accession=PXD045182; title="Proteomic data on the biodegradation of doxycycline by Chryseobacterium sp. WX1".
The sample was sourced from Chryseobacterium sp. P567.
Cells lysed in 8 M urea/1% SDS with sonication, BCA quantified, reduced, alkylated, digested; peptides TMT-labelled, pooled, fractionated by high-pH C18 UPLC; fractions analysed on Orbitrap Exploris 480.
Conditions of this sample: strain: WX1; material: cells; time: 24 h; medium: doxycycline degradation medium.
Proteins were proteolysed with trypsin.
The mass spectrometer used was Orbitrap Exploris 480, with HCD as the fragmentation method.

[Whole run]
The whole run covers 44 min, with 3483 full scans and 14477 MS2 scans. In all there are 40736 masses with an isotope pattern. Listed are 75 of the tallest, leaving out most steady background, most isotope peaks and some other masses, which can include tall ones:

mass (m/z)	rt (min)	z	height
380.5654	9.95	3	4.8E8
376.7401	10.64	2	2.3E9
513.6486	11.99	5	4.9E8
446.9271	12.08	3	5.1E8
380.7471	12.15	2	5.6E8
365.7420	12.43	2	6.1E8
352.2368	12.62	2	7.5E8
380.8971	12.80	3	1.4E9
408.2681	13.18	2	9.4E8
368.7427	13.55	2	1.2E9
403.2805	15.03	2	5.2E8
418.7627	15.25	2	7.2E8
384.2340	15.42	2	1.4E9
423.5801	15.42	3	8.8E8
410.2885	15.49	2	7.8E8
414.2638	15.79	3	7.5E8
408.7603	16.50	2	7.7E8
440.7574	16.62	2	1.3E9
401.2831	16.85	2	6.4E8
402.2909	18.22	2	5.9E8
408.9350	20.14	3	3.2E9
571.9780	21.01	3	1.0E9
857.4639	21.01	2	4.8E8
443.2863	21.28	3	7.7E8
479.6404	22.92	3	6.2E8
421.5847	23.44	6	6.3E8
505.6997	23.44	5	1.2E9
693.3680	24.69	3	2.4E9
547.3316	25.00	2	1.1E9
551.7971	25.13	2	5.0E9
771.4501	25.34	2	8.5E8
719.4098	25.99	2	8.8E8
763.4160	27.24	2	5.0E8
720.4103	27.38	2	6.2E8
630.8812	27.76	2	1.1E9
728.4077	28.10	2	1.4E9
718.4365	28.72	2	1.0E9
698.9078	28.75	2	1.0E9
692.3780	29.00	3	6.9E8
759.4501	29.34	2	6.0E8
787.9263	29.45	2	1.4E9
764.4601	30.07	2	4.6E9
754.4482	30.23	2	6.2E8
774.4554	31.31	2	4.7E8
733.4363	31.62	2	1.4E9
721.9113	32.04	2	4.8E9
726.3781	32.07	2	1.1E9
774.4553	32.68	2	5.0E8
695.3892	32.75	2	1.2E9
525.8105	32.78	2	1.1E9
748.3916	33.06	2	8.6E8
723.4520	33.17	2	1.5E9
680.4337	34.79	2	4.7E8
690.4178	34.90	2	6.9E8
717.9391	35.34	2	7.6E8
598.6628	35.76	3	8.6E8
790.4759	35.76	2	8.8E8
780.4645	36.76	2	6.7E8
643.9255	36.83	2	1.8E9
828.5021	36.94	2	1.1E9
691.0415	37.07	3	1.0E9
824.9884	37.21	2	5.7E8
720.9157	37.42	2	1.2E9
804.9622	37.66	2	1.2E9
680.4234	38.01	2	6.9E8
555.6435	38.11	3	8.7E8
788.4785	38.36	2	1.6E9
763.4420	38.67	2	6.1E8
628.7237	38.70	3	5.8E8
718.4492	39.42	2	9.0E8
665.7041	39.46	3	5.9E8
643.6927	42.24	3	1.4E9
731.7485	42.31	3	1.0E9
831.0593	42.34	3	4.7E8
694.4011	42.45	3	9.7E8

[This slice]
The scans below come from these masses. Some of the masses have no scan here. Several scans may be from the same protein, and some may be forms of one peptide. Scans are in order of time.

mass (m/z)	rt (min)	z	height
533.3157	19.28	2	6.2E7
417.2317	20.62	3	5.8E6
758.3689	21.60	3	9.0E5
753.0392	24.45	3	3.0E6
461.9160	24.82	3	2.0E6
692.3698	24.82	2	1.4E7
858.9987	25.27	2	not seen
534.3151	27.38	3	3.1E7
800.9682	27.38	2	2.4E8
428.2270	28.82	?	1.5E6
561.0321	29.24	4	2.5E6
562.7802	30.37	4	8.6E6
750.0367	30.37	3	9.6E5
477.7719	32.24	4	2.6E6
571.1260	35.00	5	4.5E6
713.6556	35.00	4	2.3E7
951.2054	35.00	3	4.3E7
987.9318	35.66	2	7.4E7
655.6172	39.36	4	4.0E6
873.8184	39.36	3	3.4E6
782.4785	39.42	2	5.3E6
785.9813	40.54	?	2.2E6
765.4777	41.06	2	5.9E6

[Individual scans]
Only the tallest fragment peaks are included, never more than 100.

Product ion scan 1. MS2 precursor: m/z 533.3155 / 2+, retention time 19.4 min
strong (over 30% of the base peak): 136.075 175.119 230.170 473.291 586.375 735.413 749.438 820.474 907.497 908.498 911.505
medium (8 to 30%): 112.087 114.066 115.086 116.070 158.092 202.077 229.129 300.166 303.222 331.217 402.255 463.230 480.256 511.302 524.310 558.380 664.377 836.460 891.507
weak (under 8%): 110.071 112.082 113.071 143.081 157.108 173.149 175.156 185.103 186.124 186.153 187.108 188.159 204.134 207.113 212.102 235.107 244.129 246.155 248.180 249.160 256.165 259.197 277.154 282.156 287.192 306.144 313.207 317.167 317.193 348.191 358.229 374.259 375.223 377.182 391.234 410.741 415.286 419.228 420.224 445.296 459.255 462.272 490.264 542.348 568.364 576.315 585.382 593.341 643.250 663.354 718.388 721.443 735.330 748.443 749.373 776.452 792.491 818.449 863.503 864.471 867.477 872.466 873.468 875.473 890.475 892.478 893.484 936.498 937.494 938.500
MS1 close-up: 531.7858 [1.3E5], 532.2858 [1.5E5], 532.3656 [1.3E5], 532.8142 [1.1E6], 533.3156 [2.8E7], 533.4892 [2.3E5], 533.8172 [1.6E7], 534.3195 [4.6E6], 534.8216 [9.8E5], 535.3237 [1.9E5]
Fragment assignments:
- immonium R-NH3, 112.087
- int. AA-CO, 115.086
- immonium Y, 136.075
- int. AA, 143.081
- y1-H2O, 157.108
- y1-NH3, 158.092
- y1, 175.119
- int. YA-CO, 207.113
- y2-NH3, 229.129
- whole tag, 230.170
- int. YA, 235.107
- y2, 246.155
- int. IY-CO, 249.160
- int. AAI, 256.165
- int. IY, 277.154
- y3-NH3, 300.166
- a1, 303.222
- int. YAA, 306.144
- y3, 317.193
- b1, 331.217
- int. AIY, 348.191
- a2, 374.259
- b2, 402.255
- int. AAIY, 419.228
- a3, 445.296
- y4-NH3, 463.230
- b3, 473.291
- y4, 480.256
- p-H2O^2+, 524.310
- a4, 558.380
- b4-H2O, 568.364
- y5-NH3, 576.315
- b4, 586.375
- y5, 593.341
- y6, 664.377
- y7-NH3, 718.388
- a5, 721.443
- y7, 735.413
- b5, 749.438
- b6, 820.474
- b7, 891.507
Peptide call: [TMT6plex]-TAAIYAAR, secure
From: Thioredoxin reductase (trxB, A0A411DKR9, Chryseobacterium indologenes)

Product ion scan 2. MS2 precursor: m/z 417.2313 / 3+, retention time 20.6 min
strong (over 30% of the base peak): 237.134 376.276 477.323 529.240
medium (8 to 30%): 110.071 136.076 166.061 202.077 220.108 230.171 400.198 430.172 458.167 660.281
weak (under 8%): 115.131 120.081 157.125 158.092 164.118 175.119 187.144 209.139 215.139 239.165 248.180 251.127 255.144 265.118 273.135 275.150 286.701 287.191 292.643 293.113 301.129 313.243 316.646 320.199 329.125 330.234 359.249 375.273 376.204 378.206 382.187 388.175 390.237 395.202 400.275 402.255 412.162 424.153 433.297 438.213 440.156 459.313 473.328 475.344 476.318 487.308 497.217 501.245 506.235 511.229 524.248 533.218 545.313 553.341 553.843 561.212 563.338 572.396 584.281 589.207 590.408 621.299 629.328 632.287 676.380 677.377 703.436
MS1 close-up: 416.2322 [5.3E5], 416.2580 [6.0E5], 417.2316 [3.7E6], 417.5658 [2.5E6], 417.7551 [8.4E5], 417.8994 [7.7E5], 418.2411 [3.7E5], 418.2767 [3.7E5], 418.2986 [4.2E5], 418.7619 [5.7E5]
Fragment assignments:
- immonium H, 110.071
- immonium Y, 136.076
- int. IT-CO, 187.144
- a2, 209.139
- int. IT, 215.139
- whole tag, 230.171
- b2, 237.134
- y2^2+, 239.165
- int. YE-CO, 265.118
- int. HY-CO, 273.135
- y3-H2O^2+, 286.701
- y3-NH3^2+, 287.191
- int. YE, 293.113
- int. HY, 301.129
- y1-NH3, 359.249
- y1, 376.276
- b3-H2O, 382.187
- b3, 400.198
- int. HYE-H2O, 412.162
- int. YEM, 424.153
- int. HYE, 430.172
- y2-H2O, 459.313
- y2, 477.323
- a4, 501.245
- b4-H2O, 511.229
- b4, 529.240
- int. HYEM, 561.212
- y3-H2O, 572.396
- y3, 590.408
- a5, 632.287
- b5, 660.281
- y4-H2O, 703.436
Peptide call: VHYEMITK[TMT6plex], secure
From: Thioredoxin reductase (trxB, A0A411DKR9, Chryseobacterium indologenes)

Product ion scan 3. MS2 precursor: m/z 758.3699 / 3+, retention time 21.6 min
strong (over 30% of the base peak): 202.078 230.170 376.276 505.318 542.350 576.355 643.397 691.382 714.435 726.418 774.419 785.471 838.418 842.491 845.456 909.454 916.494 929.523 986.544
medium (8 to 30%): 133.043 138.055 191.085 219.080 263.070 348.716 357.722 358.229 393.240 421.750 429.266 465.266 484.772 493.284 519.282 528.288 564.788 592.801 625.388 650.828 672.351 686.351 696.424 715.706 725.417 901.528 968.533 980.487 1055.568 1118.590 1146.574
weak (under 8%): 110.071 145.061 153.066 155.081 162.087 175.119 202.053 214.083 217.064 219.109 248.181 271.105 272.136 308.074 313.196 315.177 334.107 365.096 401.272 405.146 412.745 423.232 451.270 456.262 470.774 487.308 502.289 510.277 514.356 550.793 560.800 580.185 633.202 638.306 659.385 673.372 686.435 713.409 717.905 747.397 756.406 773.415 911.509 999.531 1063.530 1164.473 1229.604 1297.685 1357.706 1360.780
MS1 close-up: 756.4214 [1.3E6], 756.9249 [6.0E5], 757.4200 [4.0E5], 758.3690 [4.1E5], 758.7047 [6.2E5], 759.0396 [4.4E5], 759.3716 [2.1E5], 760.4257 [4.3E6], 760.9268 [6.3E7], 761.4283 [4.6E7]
Fragment assignments:
- immonium C(cam), 133.043
- int. GS, 145.061
- int. M[Oxidation]A-CO, 191.085
- int. M[Oxidation]A, 219.080
- whole tag, 230.170
- int. M[Oxidation]D, 263.070
- int. C[Carbamidomethyl]M[Oxidation], 308.074
- int. AM[Oxidation]D, 334.107
- b1, 358.229
- int. GC[Carbamidomethyl]M[Oxidation], 365.096
- y1, 376.276
- a2, 401.272
- int. AAM[Oxidation]D, 405.146
- b2, 429.266
- y2-H2O, 487.308
- y2, 505.318
- a3, 514.356
- b3, 542.350
- y3, 576.355
- b4-H2O, 625.388
- b4, 643.397
- y4-H2O, 673.372
- a5, 686.435
- y4, 691.382
- b5-H2O, 696.424
- b5, 714.435
- y5-CH4SO, 774.419
- b6, 785.471
- y5, 838.418
- b7, 842.491
- y6-CH4SO, 845.456
- a8, 901.528
- y6, 909.454
- b8-H2O, 911.509
- y7-CH4SO, 916.494
- b8, 929.523
- b9-H2O, 968.533
- y7, 980.487
- b9, 986.544
- y8-CH4SO, 1063.530
- b10, 1146.574
Peptide call: [TMT6plex]-QAITAAGSGC[Carbamidomethyl]M[Oxidation]AAM[Oxidation]DAEK[TMT6plex], secure
From: Thioredoxin reductase (trxB, A0A411DKR9, Chryseobacterium indologenes)

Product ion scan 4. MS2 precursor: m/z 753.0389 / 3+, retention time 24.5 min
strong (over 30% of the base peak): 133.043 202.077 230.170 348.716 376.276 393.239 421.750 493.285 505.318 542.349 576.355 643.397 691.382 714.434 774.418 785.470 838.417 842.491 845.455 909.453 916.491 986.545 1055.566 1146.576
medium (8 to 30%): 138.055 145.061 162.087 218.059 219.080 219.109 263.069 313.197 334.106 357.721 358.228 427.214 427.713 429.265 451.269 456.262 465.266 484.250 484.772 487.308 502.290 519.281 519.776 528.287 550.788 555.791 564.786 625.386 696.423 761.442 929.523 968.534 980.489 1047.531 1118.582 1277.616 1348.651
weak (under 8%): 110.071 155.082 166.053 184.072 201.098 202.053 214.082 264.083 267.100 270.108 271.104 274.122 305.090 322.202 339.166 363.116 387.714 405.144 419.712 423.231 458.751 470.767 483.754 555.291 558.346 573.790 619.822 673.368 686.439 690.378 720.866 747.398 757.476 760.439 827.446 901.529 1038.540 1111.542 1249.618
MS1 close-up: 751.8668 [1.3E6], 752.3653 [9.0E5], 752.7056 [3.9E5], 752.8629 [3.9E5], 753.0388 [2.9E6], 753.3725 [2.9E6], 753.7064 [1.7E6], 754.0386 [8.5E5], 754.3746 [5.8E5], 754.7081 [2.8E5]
Against scan 3, this peptide measures about 15.99 Da lighter. Shared peaks include scan 3's b10, y1, y2, y3, y4, y5, y6 and y7.
Fragment assignments:
- immonium C(cam), 133.043
- int. GS, 145.061
- int. GC[Carbamidomethyl], 218.059
- int. AM[Oxidation], 219.080
- whole tag, 230.170
- int. M[Oxidation]D, 263.069
- int. MAA, 274.122
- int. SGC[Carbamidomethyl], 305.090
- int. AM[Oxidation]D, 334.106
- b1, 358.228
- int. C[Carbamidomethyl]MA, 363.116
- y1, 376.276
- y5-CH4SO^2+, 387.714
- int. AAM[Oxidation]D, 405.144
- y5^2+, 419.712
- b2, 429.265
- y2-H2O, 487.308
- y2, 505.318
- b3, 542.349
- y3-H2O, 558.346
- y3, 576.355
- b4-H2O, 625.386
- b4, 643.397
- y4-H2O, 673.368
- a5, 686.439
- y4, 691.382
- b5-H2O, 696.423
- b5, 714.434
- a6, 757.476
- y5-CH4SO, 774.418
- b6, 785.470
- y5, 838.417
- b7, 842.491
- y6-CH4SO, 845.455
- a8, 901.529
- y6, 909.453
- y7-CH4SO, 916.491
- b8, 929.523
- b9-H2O, 968.534
- y7, 980.489
- b9, 986.545
- y8-CH4SO, 1047.531
- a10, 1118.582
- b10, 1146.576
- a11, 1249.618
- b11, 1277.616
- b12, 1348.651
Peptide call: [TMT6plex]-QAITAAGSGC[Carbamidomethyl]MAAM[Oxidation]DAEK[TMT6plex], secure
From: Thioredoxin reductase (trxB, A0A411DKR9, Chryseobacterium indologenes)

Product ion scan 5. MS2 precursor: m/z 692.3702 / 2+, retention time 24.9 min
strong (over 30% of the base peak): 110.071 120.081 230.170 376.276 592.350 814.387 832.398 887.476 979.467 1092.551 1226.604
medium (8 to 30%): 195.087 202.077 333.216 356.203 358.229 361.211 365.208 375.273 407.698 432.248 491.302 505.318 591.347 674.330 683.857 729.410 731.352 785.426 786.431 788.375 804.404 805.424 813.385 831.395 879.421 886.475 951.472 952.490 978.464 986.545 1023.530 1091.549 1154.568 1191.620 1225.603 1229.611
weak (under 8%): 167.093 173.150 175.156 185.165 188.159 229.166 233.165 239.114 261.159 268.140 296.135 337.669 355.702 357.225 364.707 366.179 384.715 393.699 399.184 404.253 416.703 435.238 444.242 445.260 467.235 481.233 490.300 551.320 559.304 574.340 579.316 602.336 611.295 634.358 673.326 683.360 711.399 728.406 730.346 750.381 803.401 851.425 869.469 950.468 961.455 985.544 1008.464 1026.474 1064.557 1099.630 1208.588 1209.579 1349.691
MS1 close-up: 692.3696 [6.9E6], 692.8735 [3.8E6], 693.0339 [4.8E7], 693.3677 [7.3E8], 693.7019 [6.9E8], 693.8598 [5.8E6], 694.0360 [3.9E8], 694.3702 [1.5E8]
Fragment assignments:
- immonium F, 120.081
- whole tag, 230.170
- a1, 333.216
- b1, 361.211
- y1, 376.276
- a2, 404.253
- b2, 432.248
- y2, 505.318
- a3, 551.320
- b3, 579.316
- y3, 634.358
- p-H2O^2+, 683.360
- p-NH3^2+, 683.857
- b5, 750.381
- y5, 805.424
- a6, 851.425
- b6, 879.421
- y6, 952.490
- b7, 1008.464
- y7, 1023.530
Peptide call: [TMT6plex]-MAFNGEEK[TMT6plex], secure
From: M28 family peptidase (EU348_17655, A0A411DRA9, Chryseobacterium indologenes)

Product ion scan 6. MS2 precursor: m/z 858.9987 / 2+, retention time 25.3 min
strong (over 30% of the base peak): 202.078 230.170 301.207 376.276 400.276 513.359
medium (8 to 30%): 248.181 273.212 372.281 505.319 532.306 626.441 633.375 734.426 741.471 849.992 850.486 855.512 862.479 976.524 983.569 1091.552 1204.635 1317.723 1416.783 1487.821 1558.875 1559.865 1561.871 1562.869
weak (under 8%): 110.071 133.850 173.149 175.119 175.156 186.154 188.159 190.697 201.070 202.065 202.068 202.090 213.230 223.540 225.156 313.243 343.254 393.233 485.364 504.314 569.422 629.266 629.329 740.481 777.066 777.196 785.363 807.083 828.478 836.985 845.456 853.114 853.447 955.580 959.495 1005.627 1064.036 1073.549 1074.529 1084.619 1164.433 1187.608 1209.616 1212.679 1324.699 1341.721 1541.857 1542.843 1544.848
Fragment assignments:
- whole tag, 230.170
- a1, 273.212
- b1, 301.207
- a2, 372.281
- y1, 376.276
- b2, 400.276
- a3, 485.364
- y2, 505.319
- b3, 513.359
- b4, 626.441
- y3, 633.375
- y4, 734.426
- b5, 741.471
- y5-NH3, 845.456
- p-H2O^2+, 849.992
- p-NH3^2+, 850.486
- b6, 855.512
- y5, 862.479
- a7, 955.580
- y6-NH3, 959.495
- y6, 976.524
- b7, 983.569
- y7-H2O, 1073.549
- y7-NH3, 1074.529
- b8, 1084.619
- y7, 1091.552
- y8-NH3, 1187.608
- y8, 1204.635
- b9, 1212.679
- y9, 1317.723
- b10-NH3, 1324.699
- b10, 1341.721
- y10, 1416.783
Peptide call: [TMT6plex]-AVIIN[Deamidated]NQTQEK[TMT6plex], secure
From: Thioredoxin reductase (trxB, A0A411DKR9, Chryseobacterium indologenes)

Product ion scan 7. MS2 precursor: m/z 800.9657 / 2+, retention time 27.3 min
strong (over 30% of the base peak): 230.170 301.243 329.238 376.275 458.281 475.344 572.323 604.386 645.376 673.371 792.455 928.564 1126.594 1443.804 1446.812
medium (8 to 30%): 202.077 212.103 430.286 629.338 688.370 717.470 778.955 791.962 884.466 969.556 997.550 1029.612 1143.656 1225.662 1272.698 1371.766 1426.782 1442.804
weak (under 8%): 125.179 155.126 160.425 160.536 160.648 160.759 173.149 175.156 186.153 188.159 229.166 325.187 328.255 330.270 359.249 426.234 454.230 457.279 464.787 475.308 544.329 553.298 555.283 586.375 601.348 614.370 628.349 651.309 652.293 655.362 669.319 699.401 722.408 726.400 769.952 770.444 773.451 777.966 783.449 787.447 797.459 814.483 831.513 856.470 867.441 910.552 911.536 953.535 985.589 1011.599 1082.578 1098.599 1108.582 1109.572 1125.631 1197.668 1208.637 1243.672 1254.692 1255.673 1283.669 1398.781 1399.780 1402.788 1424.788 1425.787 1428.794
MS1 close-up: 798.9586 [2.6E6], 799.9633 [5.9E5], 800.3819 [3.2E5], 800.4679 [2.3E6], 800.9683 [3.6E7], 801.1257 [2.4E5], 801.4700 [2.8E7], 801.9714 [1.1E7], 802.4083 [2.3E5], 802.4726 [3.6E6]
Fragment assignments:
- int. PN, 212.103
- whole tag, 230.170
- a1, 301.243
- int. PNI, 325.187
- b1, 329.238
- y1-NH3, 359.249
- y1, 376.275
- int. TPNI, 426.234
- a2, 430.286
- int. PNIE, 454.230
- b2, 458.281
- y6^2+, 464.787
- y2, 475.344
- a3, 544.329
- int. PNIEV, 553.298
- b3, 572.323
- y3-H2O, 586.375
- y3, 604.386
- a4, 645.376
- b4-H2O, 655.362
- b4, 673.371
- y4, 717.470
- p-H2O^2+, 791.962
- p-NH3^2+, 792.455
- y5-NH3, 814.483
- y5, 831.513
- a6, 856.470
- b6-NH3, 867.441
- b6, 884.466
- y6-H2O, 910.552
- y6-NH3, 911.536
- y6, 928.564
- a7, 969.556
- b7, 997.550
- y7-H2O, 1011.599
- y7, 1029.612
- a8, 1098.599
- b8-H2O, 1108.582
- b8-NH3, 1109.572
- b8, 1126.594
- y8, 1143.656
- a9, 1197.668
- b9-NH3, 1208.637
- b9, 1225.662
- y9-H2O, 1254.692
- y9-NH3, 1255.673
- y9, 1272.698
Peptide call: [TMT6plex]-VENTPNIEVK[TMT6plex], secure
From: Thioredoxin reductase (trxB, A0A411DKR9, Chryseobacterium indologenes)

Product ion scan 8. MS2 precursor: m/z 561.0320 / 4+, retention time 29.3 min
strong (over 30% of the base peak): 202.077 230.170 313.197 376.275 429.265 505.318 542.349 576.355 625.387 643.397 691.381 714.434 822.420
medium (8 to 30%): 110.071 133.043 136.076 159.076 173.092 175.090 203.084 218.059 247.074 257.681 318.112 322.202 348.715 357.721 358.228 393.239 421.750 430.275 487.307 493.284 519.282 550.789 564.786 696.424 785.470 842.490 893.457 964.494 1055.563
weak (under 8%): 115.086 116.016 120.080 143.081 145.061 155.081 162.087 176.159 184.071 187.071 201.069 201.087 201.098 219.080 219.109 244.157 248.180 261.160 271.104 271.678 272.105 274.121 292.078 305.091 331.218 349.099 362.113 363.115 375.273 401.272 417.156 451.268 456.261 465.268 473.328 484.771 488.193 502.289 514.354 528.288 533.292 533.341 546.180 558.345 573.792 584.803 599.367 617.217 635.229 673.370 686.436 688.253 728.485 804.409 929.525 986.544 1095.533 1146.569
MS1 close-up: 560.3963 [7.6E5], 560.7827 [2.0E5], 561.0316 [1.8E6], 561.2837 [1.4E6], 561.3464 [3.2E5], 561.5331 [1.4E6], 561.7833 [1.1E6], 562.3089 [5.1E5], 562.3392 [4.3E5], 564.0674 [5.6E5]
Relative to scan 4, the neutral mass is about 16.00 Da lighter. Shared peaks include scan 4's b7, b8, b9, b10, y1, y2, y3 and y4. Shifted by that mass: scan 4's y5 to 822.420, y6 to 893.457, y7 to 964.494.
Fragment assignments:
- int. AA-CO, 115.086
- immonium C(cam), 133.043
- int. AA, 143.081
- int. GS, 145.061
- int. TA-H2O, 155.081
- int. DA-CO, 159.076
- int. TA, 173.092
- int. MA-CO, 175.090
- int. DA, 187.071
- int. AE, 201.087
- int. MA, 203.084
- int. GC[Carbamidomethyl], 218.059
- int. MD-CO, 219.080
- whole tag, 230.170
- y2-H2O^2+, 244.157
- int. MD, 247.074
- int. MAA, 274.121
- int. C[Carbamidomethyl]M, 292.078
- int. SGC[Carbamidomethyl], 305.091
- int. AMD, 318.112
- int. GC[Carbamidomethyl]M, 349.099
- b1, 358.228
- int. GSGC[Carbamidomethyl], 362.113
- int. C[Carbamidomethyl]MA, 363.115
- y1, 376.275
- a2, 401.272
- b2, 429.265
- y2-H2O, 487.307
- y2, 505.318
- a3, 514.354
- b3, 542.349
- y3-H2O, 558.345
- y3, 576.355
- b4-H2O, 625.387
- b4, 643.397
- y4-H2O, 673.370
- a5, 686.436
- y4, 691.381
- b5-H2O, 696.424
- b5, 714.434
- b6, 785.470
- y5-H2O, 804.409
- y5, 822.420
- b7, 842.490
- y6, 893.457
- b8, 929.525
- y7, 964.494
- b9, 986.544
- y8, 1095.533
- b10, 1146.569
Peptide call: [TMT6plex]-QAITAAGSGC[Carbamidomethyl]MAAMDAEK[TMT6plex], secure
From: Thioredoxin reductase (trxB, A0A411DKR9, Chryseobacterium indologenes)

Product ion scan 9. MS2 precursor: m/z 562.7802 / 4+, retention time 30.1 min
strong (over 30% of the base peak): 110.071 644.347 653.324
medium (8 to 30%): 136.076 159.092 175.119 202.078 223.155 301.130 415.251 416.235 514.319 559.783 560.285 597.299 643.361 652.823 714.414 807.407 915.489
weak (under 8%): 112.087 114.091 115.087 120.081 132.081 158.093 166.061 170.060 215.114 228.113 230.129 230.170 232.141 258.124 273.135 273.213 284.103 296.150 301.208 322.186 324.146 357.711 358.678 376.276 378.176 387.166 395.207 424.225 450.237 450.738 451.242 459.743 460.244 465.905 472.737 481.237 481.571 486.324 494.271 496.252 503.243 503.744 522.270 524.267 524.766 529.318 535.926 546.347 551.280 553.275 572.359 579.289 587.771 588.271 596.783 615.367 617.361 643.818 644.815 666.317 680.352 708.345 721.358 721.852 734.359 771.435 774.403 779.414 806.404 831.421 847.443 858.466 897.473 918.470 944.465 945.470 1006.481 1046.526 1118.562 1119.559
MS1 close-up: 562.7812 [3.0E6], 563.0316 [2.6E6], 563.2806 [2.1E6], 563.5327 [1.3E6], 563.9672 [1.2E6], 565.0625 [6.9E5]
Fragment assignments:
- immonium H, 110.071
- immonium R-NH3, 112.087
- y1-H2O, 114.091
- immonium Y, 136.076
- immonium W, 159.092
- int. WA-CO, 230.129
- whole tag, 230.170
- int. WA, 258.124
- int. YH-CO, 273.135
- a1, 273.213
- int. HW-CO, 296.150
- int. YH, 301.130
- b1, 301.208
- int. HW, 324.146
- int. WAE, 387.166
- b2, 416.235
- y7^2+, 424.225
- y8-H2O^2+, 450.738
- y8^2+, 459.743
- y8^2+ isotope, 460.244
- b6^2+, 472.737
- y12^3+, 481.237
- y9^2+, 524.267
- y9^2+ isotope, 524.766
- b3, 529.318
- y10^2+, 559.783
- y10^2+ isotope, 560.285
- y11-H2O^2+, 643.818
- b4, 644.347
- y11^2+, 652.823
- y12^2+, 721.358
- a5, 779.414
- b5, 807.407
- y7, 847.443
- b6, 944.465
- b6 isotope, 945.470
- y10, 1118.562
Peptide call: [TMT6plex]-ADIDYHWAEAHTTYGRL, secure
From: Small ribosomal subunit protein uS3 (rpsC, A0A1Z3W7F5, Chryseobacterium indologenes)

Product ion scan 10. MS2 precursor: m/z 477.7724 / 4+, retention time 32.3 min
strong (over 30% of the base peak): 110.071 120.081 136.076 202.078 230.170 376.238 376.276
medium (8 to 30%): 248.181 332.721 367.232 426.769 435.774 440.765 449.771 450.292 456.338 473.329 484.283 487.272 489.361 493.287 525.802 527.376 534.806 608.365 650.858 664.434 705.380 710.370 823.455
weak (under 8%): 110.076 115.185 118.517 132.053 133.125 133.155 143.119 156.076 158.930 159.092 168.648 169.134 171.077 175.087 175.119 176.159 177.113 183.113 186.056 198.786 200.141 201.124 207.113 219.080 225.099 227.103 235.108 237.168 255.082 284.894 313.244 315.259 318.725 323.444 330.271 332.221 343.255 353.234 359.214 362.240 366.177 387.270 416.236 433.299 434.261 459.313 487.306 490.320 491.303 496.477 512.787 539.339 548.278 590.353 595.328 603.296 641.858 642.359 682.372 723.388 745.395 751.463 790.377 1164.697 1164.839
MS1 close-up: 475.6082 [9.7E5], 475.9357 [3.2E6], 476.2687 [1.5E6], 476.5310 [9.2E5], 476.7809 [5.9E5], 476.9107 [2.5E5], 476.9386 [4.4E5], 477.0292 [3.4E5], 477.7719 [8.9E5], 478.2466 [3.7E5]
Fragment assignments:
- immonium H, 110.071
- immonium F, 120.081
- int. TV-H2O, 183.113
- int. TV, 201.124
- int. SF-CO, 207.113
- int. HS, 225.099
- whole tag, 230.170
- int. SF, 235.108
- a1, 315.259
- b4^2+, 332.721
- b1, 343.255
- b5-H2O^2+, 367.232
- b5^2+, 376.238
- y1, 376.276
- b6-H2O^2+, 440.765
- b6^2+, 449.771
- b2, 456.338
- y2-H2O, 459.313
- b7-H2O^2+, 484.283
- b7^2+, 493.287
- b3, 527.376
- b8-H2O^2+, 534.806
- y3-H2O, 590.353
- y3, 608.365
- b10-H2O^2+, 641.858
- b10-H2O^2+ isotope, 642.359
- b10^2+, 650.858
- b4, 664.434
- y4-H2O, 705.380
- y4, 723.388
- b5, 751.463
Peptide call: [TMT6plex]-IIAHSFSTVDMTK[TMT6plex], secure
From: M28 family peptidase (EU348_17655, A0A411DRA9, Chryseobacterium indologenes)

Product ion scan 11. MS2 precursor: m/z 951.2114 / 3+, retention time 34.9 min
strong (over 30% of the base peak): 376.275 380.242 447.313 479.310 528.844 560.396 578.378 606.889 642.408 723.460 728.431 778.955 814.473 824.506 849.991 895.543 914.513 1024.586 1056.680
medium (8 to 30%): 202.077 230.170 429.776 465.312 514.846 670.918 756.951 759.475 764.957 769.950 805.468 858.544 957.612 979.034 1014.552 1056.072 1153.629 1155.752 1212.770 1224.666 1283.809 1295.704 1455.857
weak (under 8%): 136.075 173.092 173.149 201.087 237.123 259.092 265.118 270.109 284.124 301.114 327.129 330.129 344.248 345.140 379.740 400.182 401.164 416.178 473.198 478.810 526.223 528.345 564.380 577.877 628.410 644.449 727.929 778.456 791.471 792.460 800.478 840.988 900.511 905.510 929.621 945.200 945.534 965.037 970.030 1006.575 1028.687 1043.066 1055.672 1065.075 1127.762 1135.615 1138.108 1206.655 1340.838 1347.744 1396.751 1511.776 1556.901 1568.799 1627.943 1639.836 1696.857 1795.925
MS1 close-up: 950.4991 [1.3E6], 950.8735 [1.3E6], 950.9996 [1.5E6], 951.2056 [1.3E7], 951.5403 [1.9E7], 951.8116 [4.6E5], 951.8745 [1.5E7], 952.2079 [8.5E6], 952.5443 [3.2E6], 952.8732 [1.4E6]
Fragment assignments:
- immonium Y, 136.075
- int. TA, 173.092
- int. AE, 201.087
- whole tag, 230.170
- int. TY-CO, 237.123
- int. EE, 259.092
- int. TY, 265.118
- int. GAGD, 301.114
- int. AEE, 330.129
- int. AGDT, 345.140
- y1, 376.275
- b3^2+, 380.242
- int. AAEE, 401.164
- b4^2+, 429.776
- y2, 447.313
- b5^2+, 479.310
- b6^2+, 528.844
- y3, 560.396
- b7^2+, 578.378
- b8^2+, 606.889
- b9^2+, 642.408
- b2, 644.449
- b10^2+, 670.918
- y4, 723.460
- b11^2+, 728.431
- b3, 759.475
- b12-H2O^2+, 769.950
- b12^2+, 778.955
- b13-H2O^2+, 805.468
- b13^2+, 814.473
- y5, 824.506
- b14-H2O^2+, 840.988
- b14^2+, 849.991
- b4, 858.544
- y6, 895.543
- b15-H2O^2+, 905.510
- b15^2+, 914.513
- a5, 929.621
- p-H2O^3+, 945.200
- p-NH3^3+, 945.534
- b5, 957.612
- b16-H2O^2+, 970.030
- b16^2+, 979.034
- y7-H2O, 1006.575
- b17^2+, 1014.552
- y7, 1024.586
- a6, 1028.687
- b18-H2O^2+, 1056.072
- b6, 1056.680
- b18^2+, 1065.075
- y8-H2O, 1135.615
- y8, 1153.629
- b7, 1155.752
- y9-H2O, 1206.655
- b8, 1212.770
- y9, 1224.666
- b9, 1283.809
- y10, 1295.704
- b10, 1340.838
- y11, 1396.751
- b11, 1455.857
- y12, 1511.776
- b12, 1556.901
- y13, 1568.799
- b13, 1627.943
- y14, 1639.836
- y15, 1696.857
- y16, 1795.925
Peptide call: [TMT6plex]-GK[TMT6plex]DVVVVGAGDTAAEEATYLAK[TMT6plex], probable
From: Thioredoxin reductase (trxB, A0A411DKR9, Chryseobacterium indologenes)

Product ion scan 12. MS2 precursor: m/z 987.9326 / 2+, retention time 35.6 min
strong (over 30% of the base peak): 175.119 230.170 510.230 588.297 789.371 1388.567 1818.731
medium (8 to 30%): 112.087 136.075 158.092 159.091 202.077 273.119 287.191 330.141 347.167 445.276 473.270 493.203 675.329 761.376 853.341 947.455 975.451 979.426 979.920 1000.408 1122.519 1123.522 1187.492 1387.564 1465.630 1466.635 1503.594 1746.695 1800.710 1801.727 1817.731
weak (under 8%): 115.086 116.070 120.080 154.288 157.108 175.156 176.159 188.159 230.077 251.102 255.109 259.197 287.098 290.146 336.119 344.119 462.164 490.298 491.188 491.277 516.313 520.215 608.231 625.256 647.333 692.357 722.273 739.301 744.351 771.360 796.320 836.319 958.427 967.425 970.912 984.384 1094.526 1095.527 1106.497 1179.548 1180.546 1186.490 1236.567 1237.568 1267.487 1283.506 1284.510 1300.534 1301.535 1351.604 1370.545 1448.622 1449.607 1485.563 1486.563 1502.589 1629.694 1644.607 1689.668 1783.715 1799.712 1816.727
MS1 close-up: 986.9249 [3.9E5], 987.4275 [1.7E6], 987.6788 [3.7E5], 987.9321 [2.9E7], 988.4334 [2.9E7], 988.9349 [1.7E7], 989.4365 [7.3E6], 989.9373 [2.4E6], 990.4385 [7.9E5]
Fragment assignments:
- immonium R-NH3, 112.087
- immonium F, 120.080
- immonium Y, 136.075
- y1-H2O, 157.108
- y1-NH3, 158.092
- immonium W, 159.091
- y1, 175.119
- int. ND, 230.077
- whole tag, 230.170
- a1, 259.197
- y2-NH3, 273.119
- int. GND, 287.098
- b1, 287.191
- y2, 290.146
- y3-NH3, 330.141
- int. DYG, 336.119
- int. GGND, 344.119
- y3, 347.167
- a2, 445.276
- b2, 473.270
- y4-NH3, 493.203
- y4, 510.230
- b3, 588.297
- y5-NH3, 608.231
- y5, 625.256
- a4, 647.333
- b4, 675.329
- y6-NH3, 722.273
- y6, 739.301
- a5, 761.376
- b5-H2O, 771.360
- b5, 789.371
- y7, 796.320
- y8-NH3, 836.319
- y8, 853.341
- a6, 947.455
- b6-NH3, 958.427
- b6, 975.451
- p-NH3^2+, 979.426
- p-NH3^2+ isotope, 979.920
- y9, 1000.408
- a7, 1094.526
- a7 isotope, 1095.527
- b7, 1122.519
- b7 isotope, 1123.522
- b8, 1179.548
- b8 isotope, 1180.546
- y10, 1186.490
- y10 isotope, 1187.492
- b9, 1236.567
- y11-NH3, 1283.506
- y11-NH3 isotope, 1284.510
- y11, 1300.534
- y11 isotope, 1301.535
- y12-NH3, 1370.545
- y12, 1387.564
- b11, 1465.630
- y13-NH3, 1485.563
- y13-NH3 isotope, 1486.563
- y13, 1502.589
- b14-NH3, 1783.715
Peptide call: [TMT6plex]-GWDSNWFGGNDYGDR, secure
From: Small ribosomal subunit protein uS3 (rpsC, A0A1Z3W7F5, Chryseobacterium indologenes)

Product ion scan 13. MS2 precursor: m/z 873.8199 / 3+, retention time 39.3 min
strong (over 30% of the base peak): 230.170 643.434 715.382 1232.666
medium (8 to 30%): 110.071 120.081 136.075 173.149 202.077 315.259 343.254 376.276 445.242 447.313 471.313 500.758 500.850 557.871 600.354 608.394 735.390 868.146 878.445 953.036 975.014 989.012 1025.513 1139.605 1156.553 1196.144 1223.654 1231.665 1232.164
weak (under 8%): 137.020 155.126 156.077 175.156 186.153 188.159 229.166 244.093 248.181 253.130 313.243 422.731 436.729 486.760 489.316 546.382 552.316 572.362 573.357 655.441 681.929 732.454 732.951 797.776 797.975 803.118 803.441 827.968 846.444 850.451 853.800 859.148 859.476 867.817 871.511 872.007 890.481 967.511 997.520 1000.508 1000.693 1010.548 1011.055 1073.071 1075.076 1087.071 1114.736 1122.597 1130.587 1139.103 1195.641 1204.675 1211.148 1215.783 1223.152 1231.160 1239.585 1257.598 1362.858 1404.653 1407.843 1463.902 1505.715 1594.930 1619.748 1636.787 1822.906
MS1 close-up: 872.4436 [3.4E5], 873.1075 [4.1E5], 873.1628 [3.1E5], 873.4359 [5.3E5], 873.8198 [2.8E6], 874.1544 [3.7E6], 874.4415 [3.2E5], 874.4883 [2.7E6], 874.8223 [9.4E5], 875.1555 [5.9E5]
Fragment assignments:
- immonium F, 120.081
- immonium Y, 136.075
- whole tag, 230.170
- a1, 315.259
- b1, 343.254
- y1, 376.276
- y2, 447.313
- b2, 471.313
- y5^2+, 500.850
- y3, 546.382
- y6^2+, 557.871
- a3, 572.362
- int. TNK[TMT6plex], 573.357
- b3, 600.354
- y7^2+, 608.394
- y4, 643.434
- y8^2+, 681.929
- b4, 715.382
- y9^2+, 732.454
- y9^2+ isotope, 732.951
- y10^2+, 797.975
- a5, 850.451
- p-H2O^3+, 867.817
- p-NH3^3+, 868.146
- y11^2+, 871.511
- y11^2+ isotope, 872.007
- b5, 878.445
- y12^2+, 953.036
- b12^2+, 989.012
- a6, 997.520
- y5, 1000.693
- y13^2+, 1010.548
- y13^2+ isotope, 1011.055
- b6, 1025.513
- y14^2+, 1075.076
- b14^2+, 1087.071
- y6, 1114.736
- b15^2+, 1122.597
- y15-NH3^2+, 1130.587
- y15^2+, 1139.103
- y15^2+ isotope, 1139.605
- b7, 1156.553
- y7, 1215.783
- b8-H2O, 1239.585
- b8, 1257.598
- y8, 1362.858
- y9, 1463.902
- b10, 1505.715
- y10, 1594.930
- b11, 1619.748
Peptide call: [TMT6plex]-LQEDYFMTFTNK[TMT6plex]PVAK[TMT6plex], secure
From: Glyoxalase/bleomycin resistance/extradiol dioxygenase family protein (EU348_09745, A0A411DM59, Chryseobacterium indologenes)

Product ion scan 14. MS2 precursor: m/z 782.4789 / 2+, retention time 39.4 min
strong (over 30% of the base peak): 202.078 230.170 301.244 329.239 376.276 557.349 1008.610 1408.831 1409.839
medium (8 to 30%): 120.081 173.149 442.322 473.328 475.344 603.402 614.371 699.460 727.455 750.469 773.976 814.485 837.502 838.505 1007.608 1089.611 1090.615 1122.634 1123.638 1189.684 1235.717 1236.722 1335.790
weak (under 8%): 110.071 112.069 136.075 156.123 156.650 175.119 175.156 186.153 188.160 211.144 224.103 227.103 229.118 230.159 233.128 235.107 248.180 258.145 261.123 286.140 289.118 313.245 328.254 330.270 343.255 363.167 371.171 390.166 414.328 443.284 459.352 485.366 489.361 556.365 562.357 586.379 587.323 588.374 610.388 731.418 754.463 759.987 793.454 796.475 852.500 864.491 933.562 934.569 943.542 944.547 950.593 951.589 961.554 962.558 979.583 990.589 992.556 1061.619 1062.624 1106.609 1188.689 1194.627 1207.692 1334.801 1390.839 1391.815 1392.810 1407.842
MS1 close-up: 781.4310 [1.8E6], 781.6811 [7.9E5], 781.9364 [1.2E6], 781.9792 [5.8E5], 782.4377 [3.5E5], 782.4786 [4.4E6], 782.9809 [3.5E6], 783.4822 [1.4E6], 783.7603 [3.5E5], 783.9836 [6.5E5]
Fragment assignments:
- immonium F, 120.081
- int. LD, 229.118
- whole tag, 230.170
- int. SF, 235.107
- int. GIS, 258.145
- int. LDG, 286.140
- a1, 301.244
- b1, 329.239
- int. SFQ, 363.167
- y1, 376.276
- a2, 414.328
- b2, 442.322
- y2, 475.344
- b3, 557.349
- y3-NH3, 586.379
- y3, 603.402
- b4, 614.371
- a5, 699.460
- b5, 727.455
- y4, 750.469
- b6-H2O, 796.475
- b6, 814.485
- y5, 837.502
- y6-NH3, 933.562
- b7-H2O, 943.542
- y6, 950.593
- b7, 961.554
- b7 isotope, 962.558
- y7-NH3, 990.589
- y7, 1007.608
- a8, 1061.619
- a8 isotope, 1062.624
- b8, 1089.611
- y8, 1122.634
- b9, 1188.689
- y9, 1235.717
Peptide call: [TMT6plex]-VLDGISFQVK[TMT6plex], secure
From: ATP-binding cassette domain-containing protein (EU348_21820, A0A411DTJ7, Chryseobacterium indologenes)

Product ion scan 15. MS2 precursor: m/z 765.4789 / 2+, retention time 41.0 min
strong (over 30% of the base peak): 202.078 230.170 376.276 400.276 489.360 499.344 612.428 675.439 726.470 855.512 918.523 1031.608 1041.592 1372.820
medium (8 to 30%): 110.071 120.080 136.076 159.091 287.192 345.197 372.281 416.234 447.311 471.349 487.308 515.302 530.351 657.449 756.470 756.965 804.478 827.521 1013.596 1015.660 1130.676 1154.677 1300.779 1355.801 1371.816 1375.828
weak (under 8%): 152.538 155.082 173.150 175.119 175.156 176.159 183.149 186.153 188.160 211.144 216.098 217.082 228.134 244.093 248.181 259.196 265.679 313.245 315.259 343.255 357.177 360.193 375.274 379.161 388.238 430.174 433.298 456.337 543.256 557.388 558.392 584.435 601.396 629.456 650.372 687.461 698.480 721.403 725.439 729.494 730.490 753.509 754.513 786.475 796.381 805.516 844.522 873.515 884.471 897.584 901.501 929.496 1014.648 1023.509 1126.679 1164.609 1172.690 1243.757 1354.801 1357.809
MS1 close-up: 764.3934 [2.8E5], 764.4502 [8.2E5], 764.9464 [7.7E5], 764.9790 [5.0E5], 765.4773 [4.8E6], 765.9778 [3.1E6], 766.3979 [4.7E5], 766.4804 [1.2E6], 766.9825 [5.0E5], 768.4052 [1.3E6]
Fragment assignments:
- immonium W, 159.091
- int. NE-CO, 216.098
- int. IN, 228.134
- whole tag, 230.170
- int. NE, 244.093
- a1, 259.196
- b1, 287.192
- int. INE, 357.177
- a2, 372.281
- y1, 376.276
- b2, 400.276
- int. NEW, 430.174
- a3, 471.349
- y2, 489.360
- b3, 499.344
- int. INEW, 543.256
- a4, 584.435
- b4, 612.428
- y3, 675.439
- a5, 698.480
- b5, 726.470
- p-H2O^2+, 756.470
- p-NH3^2+, 756.965
- y4-H2O, 786.475
- y4, 804.478
- a6, 827.521
- b6, 855.512
- y5-NH3, 901.501
- y5, 918.523
- y6-H2O, 1013.596
- y6, 1031.608
- b7, 1041.592
- a8, 1126.679
- y7, 1130.676
- b8, 1154.677
- y8, 1243.757
Peptide call: [TMT6plex]-GLVINEWLK[TMT6plex], secure
From: AraC family transcriptional regulator (EU348_03150, A0A411DIK8, Chryseobacterium indologenes)

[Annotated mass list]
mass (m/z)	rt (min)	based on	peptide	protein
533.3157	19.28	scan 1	[TMT6plex]-TAAIYAAR	trxB
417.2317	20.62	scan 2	VHYEMITK[TMT6plex]	trxB
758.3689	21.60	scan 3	[TMT6plex]-QAITAAGSGC[Carbamidomethyl]M[Oxidation]AAM[Oxidation]DAEK[TMT6plex]	trxB
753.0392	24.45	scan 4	[TMT6plex]-QAITAAGSGC[Carbamidomethyl]MAAM[Oxidation]DAEK[TMT6plex]	trxB
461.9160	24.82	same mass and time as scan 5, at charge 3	[TMT6plex]-MAFNGEEK[TMT6plex]	M28 family peptidase (A0A411DRA9)
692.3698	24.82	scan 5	[TMT6plex]-MAFNGEEK[TMT6plex]	M28 family peptidase (A0A411DRA9)
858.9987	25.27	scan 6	[TMT6plex]-AVIIN[Deamidated]NQTQEK[TMT6plex]	trxB
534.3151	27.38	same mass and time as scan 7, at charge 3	[TMT6plex]-VENTPNIEVK[TMT6plex]	trxB
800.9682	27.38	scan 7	[TMT6plex]-VENTPNIEVK[TMT6plex]	trxB
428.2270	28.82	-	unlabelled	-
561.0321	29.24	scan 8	[TMT6plex]-QAITAAGSGC[Carbamidomethyl]MAAMDAEK[TMT6plex]	trxB
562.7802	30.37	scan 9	[TMT6plex]-ADIDYHWAEAHTTYGRL	rpsC
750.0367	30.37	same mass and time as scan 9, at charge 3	[TMT6plex]-ADIDYHWAEAHTTYGRL	rpsC
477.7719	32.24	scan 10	[TMT6plex]-IIAHSFSTVDMTK[TMT6plex]	M28 family peptidase (A0A411DRA9)
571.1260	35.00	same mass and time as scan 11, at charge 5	[TMT6plex]-GK[TMT6plex]DVVVVGAGDTAAEEATYLAK[TMT6plex]	trxB
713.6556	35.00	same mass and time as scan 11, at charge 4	[TMT6plex]-GK[TMT6plex]DVVVVGAGDTAAEEATYLAK[TMT6plex]	trxB
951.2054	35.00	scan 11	[TMT6plex]-GK[TMT6plex]DVVVVGAGDTAAEEATYLAK[TMT6plex]	trxB
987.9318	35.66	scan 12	[TMT6plex]-GWDSNWFGGNDYGDR	rpsC
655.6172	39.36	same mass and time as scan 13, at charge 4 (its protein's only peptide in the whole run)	[TMT6plex]-LQEDYFMTFTNK[TMT6plex]PVAK[TMT6plex]	Glyoxalase/bleomycin resistance/extradiol dioxygenase family protein (A0A411DM59) (rests on one peptide)
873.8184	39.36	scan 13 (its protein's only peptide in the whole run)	[TMT6plex]-LQEDYFMTFTNK[TMT6plex]PVAK[TMT6plex]	Glyoxalase/bleomycin resistance/extradiol dioxygenase family protein (A0A411DM59) (rests on one peptide)
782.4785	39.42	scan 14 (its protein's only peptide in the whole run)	[TMT6plex]-VLDGISFQVK[TMT6plex]	ATP-binding cassette domain-containing protein (A0A411DTJ7) (rests on one peptide)
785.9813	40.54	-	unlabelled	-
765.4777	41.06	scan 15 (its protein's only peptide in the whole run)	[TMT6plex]-GLVINEWLK[TMT6plex]	AraC family transcriptional regulator (A0A411DIK8) (rests on one peptide)

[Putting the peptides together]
- Scans 1, 2, 3, 4, 6, 7, 8 and 11: 6 peptides of Thioredoxin reductase (trxB, A0A411DKR9, Chryseobacterium indologenes). These scans cover residues 19-26, 79-86, 148-169, 193-202, 220-230 and 290-307 of its 314 residues.
- Scans 5 and 10: 2 peptides of M28 family peptidase (EU348_17655, A0A411DRA9, Chryseobacterium indologenes). These scans cover residues 150-157 and 246-258 of its 306 residues.
- Scans 9 and 12: 2 peptides of Small ribosomal subunit protein uS3 (rpsC, A0A1Z3W7F5, Chryseobacterium indologenes). These scans cover residues 17-31 and 179-195 of its 249 residues.